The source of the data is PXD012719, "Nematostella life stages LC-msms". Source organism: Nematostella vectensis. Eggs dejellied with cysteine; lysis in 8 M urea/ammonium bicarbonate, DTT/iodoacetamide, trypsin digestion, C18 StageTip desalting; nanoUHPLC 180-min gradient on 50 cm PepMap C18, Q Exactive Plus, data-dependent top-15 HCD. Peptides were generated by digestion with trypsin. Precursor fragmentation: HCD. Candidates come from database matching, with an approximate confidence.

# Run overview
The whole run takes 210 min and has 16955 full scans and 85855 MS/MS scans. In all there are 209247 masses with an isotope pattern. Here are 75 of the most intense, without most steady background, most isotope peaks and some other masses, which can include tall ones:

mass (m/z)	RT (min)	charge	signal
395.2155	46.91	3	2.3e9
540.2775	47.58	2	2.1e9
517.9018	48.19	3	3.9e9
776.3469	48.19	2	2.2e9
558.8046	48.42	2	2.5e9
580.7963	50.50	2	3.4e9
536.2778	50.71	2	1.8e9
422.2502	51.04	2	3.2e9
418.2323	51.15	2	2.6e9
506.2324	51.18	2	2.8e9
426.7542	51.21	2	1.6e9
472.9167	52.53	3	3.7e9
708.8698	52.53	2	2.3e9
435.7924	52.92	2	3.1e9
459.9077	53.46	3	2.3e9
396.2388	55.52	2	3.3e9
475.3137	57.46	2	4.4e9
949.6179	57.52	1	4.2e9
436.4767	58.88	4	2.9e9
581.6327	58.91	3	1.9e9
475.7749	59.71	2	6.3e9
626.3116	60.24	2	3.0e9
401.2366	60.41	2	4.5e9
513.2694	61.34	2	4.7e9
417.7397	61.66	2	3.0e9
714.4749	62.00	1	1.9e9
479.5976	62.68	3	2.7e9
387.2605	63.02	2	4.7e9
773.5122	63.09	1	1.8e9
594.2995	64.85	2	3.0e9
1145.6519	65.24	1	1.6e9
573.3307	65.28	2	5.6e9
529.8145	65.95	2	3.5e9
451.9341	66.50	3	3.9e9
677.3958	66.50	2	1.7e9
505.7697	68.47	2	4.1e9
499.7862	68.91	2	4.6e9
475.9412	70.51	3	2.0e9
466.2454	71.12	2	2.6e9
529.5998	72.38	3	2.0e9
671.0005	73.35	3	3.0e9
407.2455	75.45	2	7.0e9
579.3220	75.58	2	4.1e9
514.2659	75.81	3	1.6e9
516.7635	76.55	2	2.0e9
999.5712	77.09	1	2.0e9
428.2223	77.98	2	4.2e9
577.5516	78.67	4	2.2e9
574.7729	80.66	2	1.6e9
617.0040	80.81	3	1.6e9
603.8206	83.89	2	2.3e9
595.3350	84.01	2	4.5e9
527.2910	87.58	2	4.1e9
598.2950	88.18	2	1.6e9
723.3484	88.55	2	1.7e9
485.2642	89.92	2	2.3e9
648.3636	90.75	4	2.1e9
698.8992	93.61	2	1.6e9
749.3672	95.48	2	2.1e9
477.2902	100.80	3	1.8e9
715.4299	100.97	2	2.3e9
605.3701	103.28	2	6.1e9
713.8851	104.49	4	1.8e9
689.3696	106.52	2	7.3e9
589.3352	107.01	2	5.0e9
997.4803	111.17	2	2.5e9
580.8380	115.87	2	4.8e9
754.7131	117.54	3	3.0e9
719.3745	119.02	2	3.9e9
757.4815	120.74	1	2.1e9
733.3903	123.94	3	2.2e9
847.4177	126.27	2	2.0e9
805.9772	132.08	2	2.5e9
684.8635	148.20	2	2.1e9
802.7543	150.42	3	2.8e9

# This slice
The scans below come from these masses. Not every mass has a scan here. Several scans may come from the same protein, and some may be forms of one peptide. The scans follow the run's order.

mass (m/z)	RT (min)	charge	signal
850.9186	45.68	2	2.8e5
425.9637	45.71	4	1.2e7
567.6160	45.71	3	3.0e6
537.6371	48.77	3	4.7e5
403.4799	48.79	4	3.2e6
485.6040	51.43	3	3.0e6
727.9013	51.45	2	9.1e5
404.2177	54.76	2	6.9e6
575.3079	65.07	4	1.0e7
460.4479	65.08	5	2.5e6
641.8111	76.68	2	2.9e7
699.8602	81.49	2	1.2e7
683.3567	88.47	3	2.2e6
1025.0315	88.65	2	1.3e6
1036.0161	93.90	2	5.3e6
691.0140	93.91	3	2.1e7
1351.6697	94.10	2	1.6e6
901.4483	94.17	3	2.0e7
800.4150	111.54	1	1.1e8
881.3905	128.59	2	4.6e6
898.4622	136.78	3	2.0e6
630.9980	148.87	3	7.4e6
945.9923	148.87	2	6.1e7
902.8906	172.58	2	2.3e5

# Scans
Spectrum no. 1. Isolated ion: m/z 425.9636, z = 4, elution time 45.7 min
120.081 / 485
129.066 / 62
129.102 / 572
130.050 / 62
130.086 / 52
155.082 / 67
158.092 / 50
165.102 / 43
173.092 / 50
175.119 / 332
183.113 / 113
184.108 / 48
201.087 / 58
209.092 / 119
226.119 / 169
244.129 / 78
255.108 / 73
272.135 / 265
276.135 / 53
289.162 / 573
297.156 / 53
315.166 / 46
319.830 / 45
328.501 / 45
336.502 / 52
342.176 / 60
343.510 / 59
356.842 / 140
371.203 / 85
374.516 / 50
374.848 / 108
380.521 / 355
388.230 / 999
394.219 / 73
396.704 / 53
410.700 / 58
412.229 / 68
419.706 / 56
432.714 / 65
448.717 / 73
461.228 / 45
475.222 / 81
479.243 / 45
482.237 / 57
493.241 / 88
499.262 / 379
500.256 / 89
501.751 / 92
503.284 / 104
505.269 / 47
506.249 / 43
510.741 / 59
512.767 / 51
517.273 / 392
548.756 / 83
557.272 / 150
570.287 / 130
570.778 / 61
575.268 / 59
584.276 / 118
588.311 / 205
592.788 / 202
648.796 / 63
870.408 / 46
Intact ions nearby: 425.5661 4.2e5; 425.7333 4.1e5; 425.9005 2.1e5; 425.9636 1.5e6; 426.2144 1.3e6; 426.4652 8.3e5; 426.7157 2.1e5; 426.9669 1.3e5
Peptide: DKAEKHEFQAEVNR
How sure: confident
Fragment annotation: 120.081 -> imm F; 158.092 -> y1-NH3; 173.092 -> int AE-CO; 175.119 -> y1; 201.087 -> int AE; 226.119 -> b2-H2O; 244.129 -> b2; 272.135 -> y2-NH3; 276.135 -> int FQ; 289.162 -> y2; 297.156 -> b3-H2O; 315.166 -> b3; 371.203 -> y3-NH3; 388.230 -> y3; 410.700 -> b7-H2O^2; 419.706 -> b7^2; 493.241 -> b8^2; 499.262 -> y4-H2O; 517.273 -> y4; 548.756 -> b9-NH3^2; 557.272 -> b9^2; 584.276 -> b10-NH3^2; 588.311 -> y5; 592.788 -> b10^2; 648.796 -> b11-NH3^2

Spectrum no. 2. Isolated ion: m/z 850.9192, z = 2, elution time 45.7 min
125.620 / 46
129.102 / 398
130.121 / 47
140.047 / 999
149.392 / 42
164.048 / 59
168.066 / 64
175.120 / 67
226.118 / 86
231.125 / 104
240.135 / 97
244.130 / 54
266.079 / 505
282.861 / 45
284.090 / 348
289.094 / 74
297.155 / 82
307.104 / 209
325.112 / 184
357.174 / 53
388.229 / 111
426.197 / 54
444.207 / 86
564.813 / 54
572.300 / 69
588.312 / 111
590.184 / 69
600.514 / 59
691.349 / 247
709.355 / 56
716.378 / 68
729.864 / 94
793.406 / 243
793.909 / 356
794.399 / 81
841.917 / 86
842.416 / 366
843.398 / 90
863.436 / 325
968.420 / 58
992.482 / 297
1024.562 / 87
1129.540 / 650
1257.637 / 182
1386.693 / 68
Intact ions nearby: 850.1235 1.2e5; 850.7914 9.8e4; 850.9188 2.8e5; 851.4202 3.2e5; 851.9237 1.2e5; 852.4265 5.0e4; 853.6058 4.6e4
The same neutral mass as scan 1, at another charge and at about the same time. Recurring here: scan 1's b2, y1, y3 and y5.
Peptide: DKAEKHEFQAEVNR
How sure: confident
Fragment annotation: 175.120 -> y1; 226.118 -> b2-H2O; 244.130 -> b2; 297.155 -> b3-H2O; 388.229 -> y3; 426.197 -> b4-H2O; 444.207 -> b4; 572.300 -> b5; 588.312 -> y5; 691.349 -> b6-H2O; 709.355 -> b6; 716.378 -> y6; 793.406 -> y13^2; 793.909 -> y13^2 iso1; 841.917 -> precursor-H2O^2; 842.416 -> precursor-NH3^2; 863.436 -> y7; 992.482 -> y8; 1129.540 -> y9; 1257.637 -> y10; 1386.693 -> y11

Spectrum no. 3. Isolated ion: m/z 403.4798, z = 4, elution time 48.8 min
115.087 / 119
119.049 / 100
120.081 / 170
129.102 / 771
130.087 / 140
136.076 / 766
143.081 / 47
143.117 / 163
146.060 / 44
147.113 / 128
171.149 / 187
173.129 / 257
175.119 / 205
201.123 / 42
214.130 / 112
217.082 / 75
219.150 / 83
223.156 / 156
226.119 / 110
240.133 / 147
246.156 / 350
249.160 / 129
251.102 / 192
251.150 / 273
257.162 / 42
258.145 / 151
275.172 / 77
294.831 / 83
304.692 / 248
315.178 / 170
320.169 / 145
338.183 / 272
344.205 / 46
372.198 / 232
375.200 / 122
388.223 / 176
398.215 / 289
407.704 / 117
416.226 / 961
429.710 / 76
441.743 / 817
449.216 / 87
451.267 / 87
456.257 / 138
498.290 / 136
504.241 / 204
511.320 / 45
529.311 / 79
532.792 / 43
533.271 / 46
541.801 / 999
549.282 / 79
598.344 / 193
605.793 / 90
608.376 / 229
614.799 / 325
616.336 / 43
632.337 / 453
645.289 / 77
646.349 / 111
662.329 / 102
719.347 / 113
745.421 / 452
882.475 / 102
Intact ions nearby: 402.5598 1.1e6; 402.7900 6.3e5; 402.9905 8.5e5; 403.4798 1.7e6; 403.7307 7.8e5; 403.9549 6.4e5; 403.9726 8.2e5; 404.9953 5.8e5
Peptide: RGTTISLHLKEEAR
How sure: confident
Fragment annotation: 173.129 -> int IS-CO; 175.119 -> y1; 201.123 -> int IS; 214.130 -> b2; 223.156 -> int LH-CO; 240.133 -> int KE-H2O; 246.156 -> y2; 251.150 -> int LH; 258.145 -> int KE; 294.831 -> y7^3; 315.178 -> b3; 320.169 -> int SLH-H2O; 338.183 -> int SLH; 375.200 -> y3; 398.215 -> b4-H2O; 416.226 -> b4; 441.743 -> y7^2; 451.267 -> int ISLH; 498.290 -> y8^2; 504.241 -> y4; 529.311 -> b5; 532.792 -> y9-H2O^2; 541.801 -> y9^2; 598.344 -> y10^2; 616.336 -> b6; 632.337 -> y5; 745.421 -> y6; 882.475 -> y7

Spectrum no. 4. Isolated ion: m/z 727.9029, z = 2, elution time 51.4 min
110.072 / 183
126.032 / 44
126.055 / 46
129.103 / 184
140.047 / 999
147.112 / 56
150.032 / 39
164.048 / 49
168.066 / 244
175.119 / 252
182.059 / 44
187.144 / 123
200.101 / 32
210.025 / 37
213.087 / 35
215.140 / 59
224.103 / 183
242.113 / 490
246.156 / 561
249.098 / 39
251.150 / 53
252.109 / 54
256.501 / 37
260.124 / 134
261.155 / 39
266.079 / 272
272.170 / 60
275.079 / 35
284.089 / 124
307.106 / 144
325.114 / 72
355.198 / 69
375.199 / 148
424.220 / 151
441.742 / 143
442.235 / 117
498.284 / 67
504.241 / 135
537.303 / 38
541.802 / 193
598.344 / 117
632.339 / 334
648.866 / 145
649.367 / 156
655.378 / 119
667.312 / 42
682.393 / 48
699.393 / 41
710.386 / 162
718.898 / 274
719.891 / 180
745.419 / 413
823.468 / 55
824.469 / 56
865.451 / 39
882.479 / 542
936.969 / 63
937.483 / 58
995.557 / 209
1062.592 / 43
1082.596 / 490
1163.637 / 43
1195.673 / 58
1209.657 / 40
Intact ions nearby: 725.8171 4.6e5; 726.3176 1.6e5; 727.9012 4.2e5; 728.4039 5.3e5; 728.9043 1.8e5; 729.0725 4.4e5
Against scan 3, the neutral mass is about 156.10 Da lighter. Shared peaks include scan 3's y4, y5, y6, y7, y7^2, y8^2, y9^2 and y10^2. Shifted by that mass: that scan's b4 to 260.124 (b3 here).
Peptide: GTTISLHLKEEAR
How sure: confident
Fragment annotation: 110.072 -> imm H; 175.119 -> y1; 187.144 -> int TI-CO; 215.140 -> int TI; 242.113 -> b3-H2O; 246.156 -> y2; 251.150 -> int LH; 260.124 -> b3; 355.198 -> b4-H2O; 375.199 -> y3; 441.742 -> y7^2; 442.235 -> b5-H2O; 498.284 -> y8^2; 504.241 -> y4; 541.802 -> y9^2; 598.344 -> y10^2; 632.339 -> y5; 648.866 -> y11^2; 649.367 -> y11^2 iso1; 682.393 -> a7; 699.393 -> y12^2; 710.386 -> b7; 718.898 -> precursor-H2O^2; 745.419 -> y6; 823.468 -> b8; 824.469 -> b8 iso1; 865.451 -> y7-NH3; 882.479 -> y7; 995.557 -> y8; 1062.592 -> b10-H2O; 1082.596 -> y9; 1195.673 -> y10; 1209.657 -> b11

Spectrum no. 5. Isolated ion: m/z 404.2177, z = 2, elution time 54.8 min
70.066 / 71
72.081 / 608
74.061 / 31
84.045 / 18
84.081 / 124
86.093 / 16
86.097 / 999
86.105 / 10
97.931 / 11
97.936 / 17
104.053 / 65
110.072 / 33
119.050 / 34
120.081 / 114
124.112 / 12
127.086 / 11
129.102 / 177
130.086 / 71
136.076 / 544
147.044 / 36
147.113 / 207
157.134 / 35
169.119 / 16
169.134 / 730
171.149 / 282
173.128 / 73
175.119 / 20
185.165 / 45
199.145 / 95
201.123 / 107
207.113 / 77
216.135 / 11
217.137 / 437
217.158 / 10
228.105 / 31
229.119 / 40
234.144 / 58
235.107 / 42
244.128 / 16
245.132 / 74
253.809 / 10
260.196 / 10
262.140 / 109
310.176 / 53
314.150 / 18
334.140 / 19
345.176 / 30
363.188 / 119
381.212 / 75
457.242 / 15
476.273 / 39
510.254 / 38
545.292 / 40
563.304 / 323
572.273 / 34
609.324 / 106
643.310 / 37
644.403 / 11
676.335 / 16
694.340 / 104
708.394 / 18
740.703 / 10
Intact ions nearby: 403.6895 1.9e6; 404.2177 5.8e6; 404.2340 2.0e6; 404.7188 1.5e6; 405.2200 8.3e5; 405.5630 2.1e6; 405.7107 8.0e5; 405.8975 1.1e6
Peptide: LMSLTDK
How sure: confident
Fragment annotation: 74.061 -> imm T; 84.081 -> imm K-NH3; 86.097 -> imm L/I; 104.053 -> imm M; 129.102 -> y1-H2O; 130.086 -> y1-NH3; 147.113 -> y1; 173.128 -> int SL-CO; 201.123 -> int SL; 217.137 -> a2; 244.128 -> y2-H2O; 245.132 -> b2; 262.140 -> y2; 314.150 -> b3-H2O; 345.176 -> y3-H2O; 363.188 -> y3; 476.273 -> y4; 545.292 -> y5-H2O; 563.304 -> y5; 643.310 -> b6-H2O; 676.335 -> y6-H2O; 694.340 -> y6
Likely co-fragmented peptide: VVVEFSK (2+), giving 199.145 -> b2; 234.144 -> y2; 381.212 -> y3; 510.254 -> y4; 609.324 -> y5; 708.394 -> y6

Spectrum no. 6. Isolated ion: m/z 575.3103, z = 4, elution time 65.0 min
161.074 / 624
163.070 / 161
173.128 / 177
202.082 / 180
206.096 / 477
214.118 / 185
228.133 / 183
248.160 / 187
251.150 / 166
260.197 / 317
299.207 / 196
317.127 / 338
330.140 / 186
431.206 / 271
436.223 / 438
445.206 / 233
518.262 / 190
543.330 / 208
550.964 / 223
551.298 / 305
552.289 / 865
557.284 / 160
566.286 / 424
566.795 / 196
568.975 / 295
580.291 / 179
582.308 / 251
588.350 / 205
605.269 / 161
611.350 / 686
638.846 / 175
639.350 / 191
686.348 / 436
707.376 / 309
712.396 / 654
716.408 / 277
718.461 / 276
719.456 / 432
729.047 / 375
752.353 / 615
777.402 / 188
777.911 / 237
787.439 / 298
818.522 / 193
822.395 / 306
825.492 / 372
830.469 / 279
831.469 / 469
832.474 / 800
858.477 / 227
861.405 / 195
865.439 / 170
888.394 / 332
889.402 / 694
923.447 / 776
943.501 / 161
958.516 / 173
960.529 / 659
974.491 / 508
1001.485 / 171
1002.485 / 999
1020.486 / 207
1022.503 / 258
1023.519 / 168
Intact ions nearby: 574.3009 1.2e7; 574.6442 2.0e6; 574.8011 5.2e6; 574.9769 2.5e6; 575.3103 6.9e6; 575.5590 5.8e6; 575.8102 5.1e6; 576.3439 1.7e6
Peptide: IKADKENNILHVTDTGIGMTK
How sure: confident
Fragment annotation: 248.160 -> y2; 436.223 -> y4; 580.291 -> y11^2; 638.846 -> b11^2; 639.350 -> b11^2 iso1; 686.348 -> y19^3; 707.376 -> y7; 729.047 -> y20^3; 822.395 -> y8; 923.447 -> y9; 1022.503 -> y10

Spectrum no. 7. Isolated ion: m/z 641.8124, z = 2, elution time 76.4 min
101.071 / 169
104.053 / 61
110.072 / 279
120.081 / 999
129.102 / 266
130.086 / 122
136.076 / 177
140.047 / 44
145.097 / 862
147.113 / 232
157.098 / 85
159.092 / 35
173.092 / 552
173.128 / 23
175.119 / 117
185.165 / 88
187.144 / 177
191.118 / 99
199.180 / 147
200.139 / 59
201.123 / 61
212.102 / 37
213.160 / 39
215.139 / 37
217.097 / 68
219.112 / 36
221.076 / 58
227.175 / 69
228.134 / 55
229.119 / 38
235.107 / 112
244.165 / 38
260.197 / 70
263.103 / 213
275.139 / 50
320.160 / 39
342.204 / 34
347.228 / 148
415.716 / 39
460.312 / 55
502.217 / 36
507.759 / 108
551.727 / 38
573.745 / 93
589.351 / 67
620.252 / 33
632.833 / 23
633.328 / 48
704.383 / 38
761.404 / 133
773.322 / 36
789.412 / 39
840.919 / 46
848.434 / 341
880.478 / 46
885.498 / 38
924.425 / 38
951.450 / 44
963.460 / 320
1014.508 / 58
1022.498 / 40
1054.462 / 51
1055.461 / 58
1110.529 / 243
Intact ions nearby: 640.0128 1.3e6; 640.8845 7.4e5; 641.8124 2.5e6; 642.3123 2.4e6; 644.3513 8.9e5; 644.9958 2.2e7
Peptide: TAFDSGDELSIK
How sure: confident
Fragment annotation: 120.081 -> imm F; 129.102 -> y1-H2O; 130.086 -> y1-NH3; 145.097 -> a2; 147.113 -> y1; 173.092 -> b2; 173.128 -> int LS-CO; 191.118 -> int AF-CO; 201.123 -> int LS; 219.112 -> int AF; 235.107 -> int FD-CO; 260.197 -> y2; 263.103 -> int FD; 320.160 -> b3; 347.228 -> y3; 415.716 -> y8-H2O^2; 460.312 -> y4; 589.351 -> y5; 704.383 -> y6; 761.404 -> y7; 848.434 -> y8; 963.460 -> y9; 1110.529 -> y10

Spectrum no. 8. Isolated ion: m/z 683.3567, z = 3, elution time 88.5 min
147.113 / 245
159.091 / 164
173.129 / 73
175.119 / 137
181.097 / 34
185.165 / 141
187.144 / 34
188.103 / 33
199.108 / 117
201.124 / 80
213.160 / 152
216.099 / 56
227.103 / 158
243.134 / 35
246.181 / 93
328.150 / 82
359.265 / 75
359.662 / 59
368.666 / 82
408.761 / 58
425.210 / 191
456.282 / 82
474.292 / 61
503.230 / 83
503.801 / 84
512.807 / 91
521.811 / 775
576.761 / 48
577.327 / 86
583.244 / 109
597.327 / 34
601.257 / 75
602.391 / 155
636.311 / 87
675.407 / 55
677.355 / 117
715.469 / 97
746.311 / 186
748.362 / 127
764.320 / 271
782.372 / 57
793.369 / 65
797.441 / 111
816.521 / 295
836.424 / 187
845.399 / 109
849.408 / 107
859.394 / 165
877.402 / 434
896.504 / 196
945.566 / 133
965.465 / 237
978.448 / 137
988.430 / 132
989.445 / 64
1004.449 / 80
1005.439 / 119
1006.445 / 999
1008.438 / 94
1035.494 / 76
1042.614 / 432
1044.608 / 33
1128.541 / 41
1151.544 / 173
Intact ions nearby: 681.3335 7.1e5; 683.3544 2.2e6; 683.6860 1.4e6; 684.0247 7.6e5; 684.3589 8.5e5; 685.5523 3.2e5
Peptide: EEARDYLEPETIKDLVK
How sure: confident
Fragment annotation: 147.113 -> y1; 185.165 -> int LV-CO; 199.108 -> int EP-CO; 213.160 -> int LV; 227.103 -> int EP; 243.134 -> int LE; 246.181 -> y2; 328.150 -> int PET; 359.265 -> y3; 408.761 -> y7^2; 456.282 -> y4-H2O; 474.292 -> y4; 512.807 -> y9-H2O^2; 521.811 -> y9^2; 577.327 -> y10-H2O^2; 583.244 -> b5-H2O; 597.327 -> y15^3; 601.257 -> b5; 602.391 -> y5; 677.355 -> precursor-H2O^3; 715.469 -> y6; 746.311 -> b6-H2O; 764.320 -> b6; 816.521 -> y7; 845.399 -> b14^2; 849.408 -> a7; 859.394 -> b7-H2O; 877.402 -> b7; 945.566 -> y8; 978.448 -> a8; 988.430 -> b8-H2O; 1006.445 -> b8; 1042.614 -> y9

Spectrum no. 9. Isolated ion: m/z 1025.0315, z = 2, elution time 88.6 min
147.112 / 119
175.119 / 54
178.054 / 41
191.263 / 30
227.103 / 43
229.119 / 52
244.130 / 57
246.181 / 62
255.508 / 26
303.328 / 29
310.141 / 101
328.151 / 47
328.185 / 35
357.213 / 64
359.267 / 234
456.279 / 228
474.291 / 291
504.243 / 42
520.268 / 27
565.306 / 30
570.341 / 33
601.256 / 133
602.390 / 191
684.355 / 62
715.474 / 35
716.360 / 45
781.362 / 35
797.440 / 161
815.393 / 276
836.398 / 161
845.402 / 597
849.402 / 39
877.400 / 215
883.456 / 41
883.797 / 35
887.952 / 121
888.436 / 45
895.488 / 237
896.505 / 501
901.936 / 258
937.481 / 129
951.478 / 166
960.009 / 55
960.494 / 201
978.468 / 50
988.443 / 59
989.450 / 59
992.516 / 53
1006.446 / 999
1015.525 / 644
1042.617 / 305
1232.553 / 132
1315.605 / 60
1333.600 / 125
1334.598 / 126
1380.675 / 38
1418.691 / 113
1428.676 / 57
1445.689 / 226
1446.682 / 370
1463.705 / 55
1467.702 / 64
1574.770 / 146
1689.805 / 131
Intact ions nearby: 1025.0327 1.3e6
Peptide: EEARDYLEPETIKDLVK with an M+1 precursor
How sure: confident
Fragment annotation: 147.112 -> y1; 227.103 -> int EP; 229.119 -> int DL; 244.130 -> int KD; 246.181 -> y2; 310.141 -> int PET-H2O; 328.151 -> int PET; 328.185 -> int DLV; 357.213 -> int IKD; 359.267 -> y3; 456.279 -> y4-H2O; 474.291 -> y4; 601.256 -> b5; 602.390 -> y5; 684.355 -> int PETIKD; 715.474 -> y6; 836.398 -> b14-H2O^2; 845.402 -> b14^2; 877.400 -> b7; 895.488 -> y15^2; 901.936 -> b15^2; 951.478 -> b16^2; 960.009 -> y16^2; 988.443 -> b8-H2O; 989.450 -> b8-H2O iso1; 1006.446 -> b8; 1015.525 -> precursor-H2O^2; 1042.617 -> y9; 1232.553 -> b10; 1315.605 -> b11-H2O; 1333.600 -> b11; 1334.598 -> b11 iso1; 1428.676 -> b12-H2O; 1446.682 -> b12; 1574.770 -> b13; 1689.805 -> b14

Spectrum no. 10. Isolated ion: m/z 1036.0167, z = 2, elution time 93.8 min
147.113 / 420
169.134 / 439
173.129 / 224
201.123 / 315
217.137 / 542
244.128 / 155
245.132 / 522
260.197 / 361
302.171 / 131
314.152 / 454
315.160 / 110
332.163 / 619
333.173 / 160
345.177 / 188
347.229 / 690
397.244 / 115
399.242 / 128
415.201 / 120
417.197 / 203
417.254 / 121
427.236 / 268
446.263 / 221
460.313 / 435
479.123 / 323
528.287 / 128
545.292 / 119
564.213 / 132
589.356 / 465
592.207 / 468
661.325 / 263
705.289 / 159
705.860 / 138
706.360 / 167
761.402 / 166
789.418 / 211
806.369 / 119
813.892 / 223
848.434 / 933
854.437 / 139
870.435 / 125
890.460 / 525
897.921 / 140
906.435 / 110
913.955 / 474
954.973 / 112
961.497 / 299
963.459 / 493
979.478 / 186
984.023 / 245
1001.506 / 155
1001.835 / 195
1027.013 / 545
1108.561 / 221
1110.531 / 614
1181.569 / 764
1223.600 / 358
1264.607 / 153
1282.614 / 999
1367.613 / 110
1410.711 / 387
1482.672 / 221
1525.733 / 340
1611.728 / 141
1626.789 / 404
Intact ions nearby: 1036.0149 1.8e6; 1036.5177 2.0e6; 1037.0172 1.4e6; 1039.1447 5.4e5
Relative to scan 7, the neutral mass is about 788.41 Da heavier. The peaks in common include scan 7's y2, y3, y4, y5, y7, y8, y9 and y10. Moved by the same mass: scan 7's b2 to 961.497 (b9 here), b3 to 1108.561 (b10 here).
Peptide: LMSLTDKTAFDSGDELSIK
How sure: confident
Fragment annotation: 147.113 -> y1; 173.129 -> int SL-CO; 201.123 -> int SL; 217.137 -> a2; 244.128 -> int DK; 245.132 -> b2; 260.197 -> y2; 302.171 -> int SLT; 314.152 -> b3-H2O; 332.163 -> b3; 345.177 -> int TDK; 347.229 -> y3; 417.197 -> int SLTD; 427.236 -> b4-H2O; 460.313 -> y4; 528.287 -> b5-H2O; 589.356 -> y5; 661.325 -> b6; 705.860 -> y13^2; 706.360 -> y13^2 iso1; 761.402 -> y7; 789.418 -> b7; 806.369 -> b15^2; 813.892 -> y15^2; 848.434 -> y8; 870.435 -> y16^2; 890.460 -> b8; 897.921 -> b17-NH3^2; 906.435 -> b17^2; 913.955 -> y17^2; 961.497 -> b9; 963.459 -> y9; 979.478 -> y18^2; 1027.013 -> precursor-H2O^2; 1108.561 -> b10; 1110.531 -> y10; 1181.569 -> y11; 1223.600 -> b11; 1264.607 -> y12-H2O; 1282.614 -> y12; 1410.711 -> y13; 1482.672 -> b14; 1525.733 -> y14; 1611.728 -> b15; 1626.789 -> y15

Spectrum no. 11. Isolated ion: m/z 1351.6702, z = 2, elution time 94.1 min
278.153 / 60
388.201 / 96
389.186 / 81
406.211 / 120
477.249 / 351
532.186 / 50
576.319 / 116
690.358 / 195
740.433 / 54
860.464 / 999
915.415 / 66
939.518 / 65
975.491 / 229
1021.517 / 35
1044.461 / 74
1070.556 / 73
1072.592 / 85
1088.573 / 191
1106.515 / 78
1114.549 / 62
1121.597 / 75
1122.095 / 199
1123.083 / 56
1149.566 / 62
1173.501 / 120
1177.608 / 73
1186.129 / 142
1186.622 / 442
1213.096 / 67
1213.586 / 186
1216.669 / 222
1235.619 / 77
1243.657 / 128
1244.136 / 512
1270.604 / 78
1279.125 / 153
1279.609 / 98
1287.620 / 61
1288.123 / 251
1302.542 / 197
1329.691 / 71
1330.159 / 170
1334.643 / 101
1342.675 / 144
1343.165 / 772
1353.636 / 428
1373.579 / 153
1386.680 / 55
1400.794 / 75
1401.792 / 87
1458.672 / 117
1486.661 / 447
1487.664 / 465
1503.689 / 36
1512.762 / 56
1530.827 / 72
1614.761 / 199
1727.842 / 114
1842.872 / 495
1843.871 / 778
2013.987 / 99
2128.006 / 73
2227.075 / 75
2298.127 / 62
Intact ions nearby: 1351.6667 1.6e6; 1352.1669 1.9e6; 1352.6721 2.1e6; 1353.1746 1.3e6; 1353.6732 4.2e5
Peptide: TDDEAVQREEEAIKLDGLNVAQMK
How sure: confident
Fragment annotation: 278.153 -> y2; 388.201 -> y3-H2O; 389.186 -> y3-NH3; 406.211 -> y3; 477.249 -> y4; 532.186 -> b5; 576.319 -> y5; 690.358 -> y6; 860.464 -> y8; 915.415 -> b8; 975.491 -> y9; 1044.461 -> b9; 1070.556 -> y10-H2O; 1088.573 -> y10; 1121.597 -> y20^2; 1173.501 -> b10; 1177.608 -> y21-NH3^2; 1186.129 -> y21^2; 1213.096 -> b22^2; 1216.669 -> y11; 1302.542 -> b11; 1342.675 -> precursor-H2O^2; 1343.165 -> precursor-NH3^2; 1373.579 -> b12; 1400.794 -> y13; 1401.792 -> y13 iso1; 1458.672 -> a13; 1486.661 -> b13; 1487.664 -> b13 iso1; 1614.761 -> b14; 1727.842 -> b15; 1842.872 -> b16; 1843.871 -> b16 iso1

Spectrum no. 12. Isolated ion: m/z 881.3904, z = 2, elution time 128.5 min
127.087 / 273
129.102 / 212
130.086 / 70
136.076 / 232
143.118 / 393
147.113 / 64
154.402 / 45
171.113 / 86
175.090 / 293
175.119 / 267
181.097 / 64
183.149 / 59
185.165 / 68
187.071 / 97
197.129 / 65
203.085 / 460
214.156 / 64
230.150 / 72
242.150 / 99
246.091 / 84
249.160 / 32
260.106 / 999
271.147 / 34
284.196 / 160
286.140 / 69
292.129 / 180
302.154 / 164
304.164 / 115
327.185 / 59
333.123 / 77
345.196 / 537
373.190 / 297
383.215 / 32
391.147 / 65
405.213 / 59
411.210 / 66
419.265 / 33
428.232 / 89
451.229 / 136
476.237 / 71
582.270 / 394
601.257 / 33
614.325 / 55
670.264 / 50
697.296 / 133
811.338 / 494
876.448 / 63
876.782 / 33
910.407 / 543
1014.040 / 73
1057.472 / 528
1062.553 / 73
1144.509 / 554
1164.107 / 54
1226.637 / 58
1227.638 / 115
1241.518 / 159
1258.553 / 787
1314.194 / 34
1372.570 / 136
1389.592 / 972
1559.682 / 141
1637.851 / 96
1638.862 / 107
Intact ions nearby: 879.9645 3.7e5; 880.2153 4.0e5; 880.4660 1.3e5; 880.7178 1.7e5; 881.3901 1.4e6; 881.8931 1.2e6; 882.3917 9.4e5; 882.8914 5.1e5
Peptide: AMGIMNSFVNDMFER
How sure: confident
Fragment annotation: 143.118 -> int GI-CO; 171.113 -> int GI; 175.090 -> a2; 175.119 -> y1; 203.085 -> b2; 246.091 -> int MN; 260.106 -> b3; 302.154 -> int MGI; 304.164 -> y2; 333.123 -> int MNS; 345.196 -> a4; 373.190 -> b4; 451.229 -> y3; 582.270 -> y4; 697.296 -> y5; 811.338 -> y6; 910.407 -> y7; 1057.472 -> y8; 1144.509 -> y9; 1241.518 -> y10-NH3; 1258.553 -> y10; 1372.570 -> y11-NH3; 1389.592 -> y11

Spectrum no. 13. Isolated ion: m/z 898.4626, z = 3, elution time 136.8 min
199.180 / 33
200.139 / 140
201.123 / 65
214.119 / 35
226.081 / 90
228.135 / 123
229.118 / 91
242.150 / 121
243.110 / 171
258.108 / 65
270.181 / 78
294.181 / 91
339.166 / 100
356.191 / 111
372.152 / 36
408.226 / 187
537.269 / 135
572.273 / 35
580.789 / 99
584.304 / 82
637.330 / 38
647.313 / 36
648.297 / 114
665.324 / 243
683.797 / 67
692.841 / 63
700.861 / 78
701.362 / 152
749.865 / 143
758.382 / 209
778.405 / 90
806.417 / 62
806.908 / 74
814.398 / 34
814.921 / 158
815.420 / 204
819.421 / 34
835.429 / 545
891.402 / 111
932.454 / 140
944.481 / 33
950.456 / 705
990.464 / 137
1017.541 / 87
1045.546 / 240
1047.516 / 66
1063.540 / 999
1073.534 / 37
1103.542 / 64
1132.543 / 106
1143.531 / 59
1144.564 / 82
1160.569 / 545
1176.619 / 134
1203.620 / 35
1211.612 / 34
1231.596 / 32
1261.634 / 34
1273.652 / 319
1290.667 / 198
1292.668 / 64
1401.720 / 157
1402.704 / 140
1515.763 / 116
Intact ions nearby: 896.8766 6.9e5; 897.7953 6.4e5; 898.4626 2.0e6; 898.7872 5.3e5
Peptide: no confident match

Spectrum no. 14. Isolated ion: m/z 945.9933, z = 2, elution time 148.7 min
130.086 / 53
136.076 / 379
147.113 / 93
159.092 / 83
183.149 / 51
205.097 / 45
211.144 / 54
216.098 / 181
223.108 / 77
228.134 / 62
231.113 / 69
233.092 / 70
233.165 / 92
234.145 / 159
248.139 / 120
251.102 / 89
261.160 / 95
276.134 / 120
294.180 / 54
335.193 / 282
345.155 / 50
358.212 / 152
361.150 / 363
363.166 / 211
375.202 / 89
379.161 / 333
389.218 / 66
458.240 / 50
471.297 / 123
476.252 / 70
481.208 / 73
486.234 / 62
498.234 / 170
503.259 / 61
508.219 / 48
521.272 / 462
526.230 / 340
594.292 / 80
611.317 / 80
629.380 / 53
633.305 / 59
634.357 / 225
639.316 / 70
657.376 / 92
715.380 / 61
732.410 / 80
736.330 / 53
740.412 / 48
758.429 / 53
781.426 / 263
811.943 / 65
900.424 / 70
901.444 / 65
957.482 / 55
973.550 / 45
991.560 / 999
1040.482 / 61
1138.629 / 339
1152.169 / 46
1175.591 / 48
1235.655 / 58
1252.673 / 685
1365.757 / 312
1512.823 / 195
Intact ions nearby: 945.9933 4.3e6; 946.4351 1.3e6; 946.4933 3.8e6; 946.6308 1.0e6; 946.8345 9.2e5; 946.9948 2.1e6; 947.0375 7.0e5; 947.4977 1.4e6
Peptide: YSQFINFPIFLWTSK
How sure: confident
Fragment annotation: 130.086 -> y1-NH3; 136.076 -> imm Y; 147.113 -> y1; 159.092 -> imm W; 183.149 -> int PI-CO; 211.144 -> int PI; 216.098 -> int SQ; 223.108 -> a2; 228.134 -> int IN; 233.092 -> b2-H2O; 233.165 -> int FI-CO; 234.145 -> y2; 248.139 -> int QF-CO; 251.102 -> b2; 261.160 -> int FI; 276.134 -> int QF; 335.193 -> y3; 345.155 -> int SQF-H2O; 358.212 -> int FPI; 361.150 -> b3-H2O; 363.166 -> int SQF; 375.202 -> int FIN; 379.161 -> b3; 389.218 -> int QFI; 471.297 -> int PIFL; 476.252 -> int SQFI; 498.234 -> a4; 503.259 -> y4-H2O; 508.219 -> b4-H2O; 521.272 -> y4; 526.230 -> b4; 611.317 -> a5; 634.357 -> y5; 639.316 -> b5; 657.376 -> int PIFLW; 736.330 -> b6-NH3; 758.429 -> int PIFLWT; 781.426 -> y6; 811.943 -> y13-H2O^2; 900.424 -> b7; 973.550 -> y8-H2O; 991.560 -> y8; 1138.629 -> y9; 1235.655 -> y10-NH3; 1252.673 -> y10; 1365.757 -> y11; 1512.823 -> y12

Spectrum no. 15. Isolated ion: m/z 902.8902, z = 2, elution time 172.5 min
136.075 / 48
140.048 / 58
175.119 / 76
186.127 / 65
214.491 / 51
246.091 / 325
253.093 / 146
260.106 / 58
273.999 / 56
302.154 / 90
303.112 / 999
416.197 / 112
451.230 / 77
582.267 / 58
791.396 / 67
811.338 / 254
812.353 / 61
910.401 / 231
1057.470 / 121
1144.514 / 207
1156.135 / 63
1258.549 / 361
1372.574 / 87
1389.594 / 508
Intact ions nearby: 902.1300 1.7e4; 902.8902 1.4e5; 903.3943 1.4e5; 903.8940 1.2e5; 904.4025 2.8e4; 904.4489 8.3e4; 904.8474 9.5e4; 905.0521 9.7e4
Relative to scan 12, the neutral mass is about 43.00 Da heavier. The peaks in common include that scan's y3, y4, y6, y7, y8, y9, y10 and y11. Moved by the same mass: scan 12's b2 to 246.091, b3 to 303.112, b4 to 416.197.
Peptide: [Carbamyl]-AMGIMNSFVNDMFER
How sure: fairly confident
Fragment annotation: 175.119 -> y1; 246.091 -> b2; 302.154 -> int MGI; 303.112 -> b3; 416.197 -> b4; 451.230 -> y3; 582.267 -> y4; 811.338 -> y6; 910.401 -> y7; 1057.470 -> y8; 1144.514 -> y9; 1258.549 -> y10; 1372.574 -> y11-NH3; 1389.594 -> y11

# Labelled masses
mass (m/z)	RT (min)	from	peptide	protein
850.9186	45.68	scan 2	DKAEKHEFQAEVNR	Histidine kinase/HSP90-like ATPase domain-containing protein (A7RT97)
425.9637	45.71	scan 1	DKAEKHEFQAEVNR	Histidine kinase/HSP90-like ATPase domain-containing protein (A7RT97)
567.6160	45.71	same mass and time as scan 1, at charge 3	DKAEKHEFQAEVNR	Histidine kinase/HSP90-like ATPase domain-containing protein (A7RT97)
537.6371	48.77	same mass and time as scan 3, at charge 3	RGTTISLHLKEEAR	Histidine kinase/HSP90-like ATPase domain-containing protein (A7RT97)
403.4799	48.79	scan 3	RGTTISLHLKEEAR	Histidine kinase/HSP90-like ATPase domain-containing protein (A7RT97)
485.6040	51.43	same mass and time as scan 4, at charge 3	GTTISLHLKEEAR	Histidine kinase/HSP90-like ATPase domain-containing protein (A7RT97)
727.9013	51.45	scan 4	GTTISLHLKEEAR	Histidine kinase/HSP90-like ATPase domain-containing protein (A7RT97)
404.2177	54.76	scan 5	LMSLTDK	Histidine kinase/HSP90-like ATPase domain-containing protein (A7RT97)
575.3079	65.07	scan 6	IKADKENNILHVTDTGIGMTK	Histidine kinase/HSP90-like ATPase domain-containing protein (A7RT97)
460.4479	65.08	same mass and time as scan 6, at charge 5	IKADKENNILHVTDTGIGMTK	Histidine kinase/HSP90-like ATPase domain-containing protein (A7RT97)
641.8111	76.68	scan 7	TAFDSGDELSIK	Histidine kinase/HSP90-like ATPase domain-containing protein (A7RT97)
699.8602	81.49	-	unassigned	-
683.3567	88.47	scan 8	EEARDYLEPETIKDLVK	Histidine kinase/HSP90-like ATPase domain-containing protein (A7RT97)
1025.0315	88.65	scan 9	EEARDYLEPETIKDLVK with an M+1 precursor	Histidine kinase/HSP90-like ATPase domain-containing protein (A7RT97)
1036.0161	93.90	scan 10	LMSLTDKTAFDSGDELSIK	Histidine kinase/HSP90-like ATPase domain-containing protein (A7RT97)
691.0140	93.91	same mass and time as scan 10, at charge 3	LMSLTDKTAFDSGDELSIK	Histidine kinase/HSP90-like ATPase domain-containing protein (A7RT97)
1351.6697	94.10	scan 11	TDDEAVQREEEAIKLDGLNVAQMK	Histidine kinase/HSP90-like ATPase domain-containing protein (A7RT97)
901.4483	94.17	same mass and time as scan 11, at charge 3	TDDEAVQREEEAIKLDGLNVAQMK	Histidine kinase/HSP90-like ATPase domain-containing protein (A7RT97)
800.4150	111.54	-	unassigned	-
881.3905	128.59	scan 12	AMGIMNSFVNDMFER	a variant or close relative of Histone H4 (A7SHX4)
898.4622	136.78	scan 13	unassigned	-
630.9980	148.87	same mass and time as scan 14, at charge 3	YSQFINFPIFLWTSK	Histidine kinase/HSP90-like ATPase domain-containing protein (A7RT97)
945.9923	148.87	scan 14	YSQFINFPIFLWTSK	Histidine kinase/HSP90-like ATPase domain-containing protein (A7RT97)
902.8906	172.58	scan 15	[Carbamyl]-AMGIMNSFVNDMFER	a variant or close relative of Histone H4 (A7SHX4)

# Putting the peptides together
- Scans 1, 2, 3, 4, 5, 6, 7, 8, 9, 10, 11 and 14: 10 peptides of Histidine kinase/HSP90-like ATPase domain-containing protein (NEMVEDRAFT_v1g181671, A7RT97). These scans cover residues 47-70, 74-87, 120-159, 245-271 and 273-287 of its 847 residues.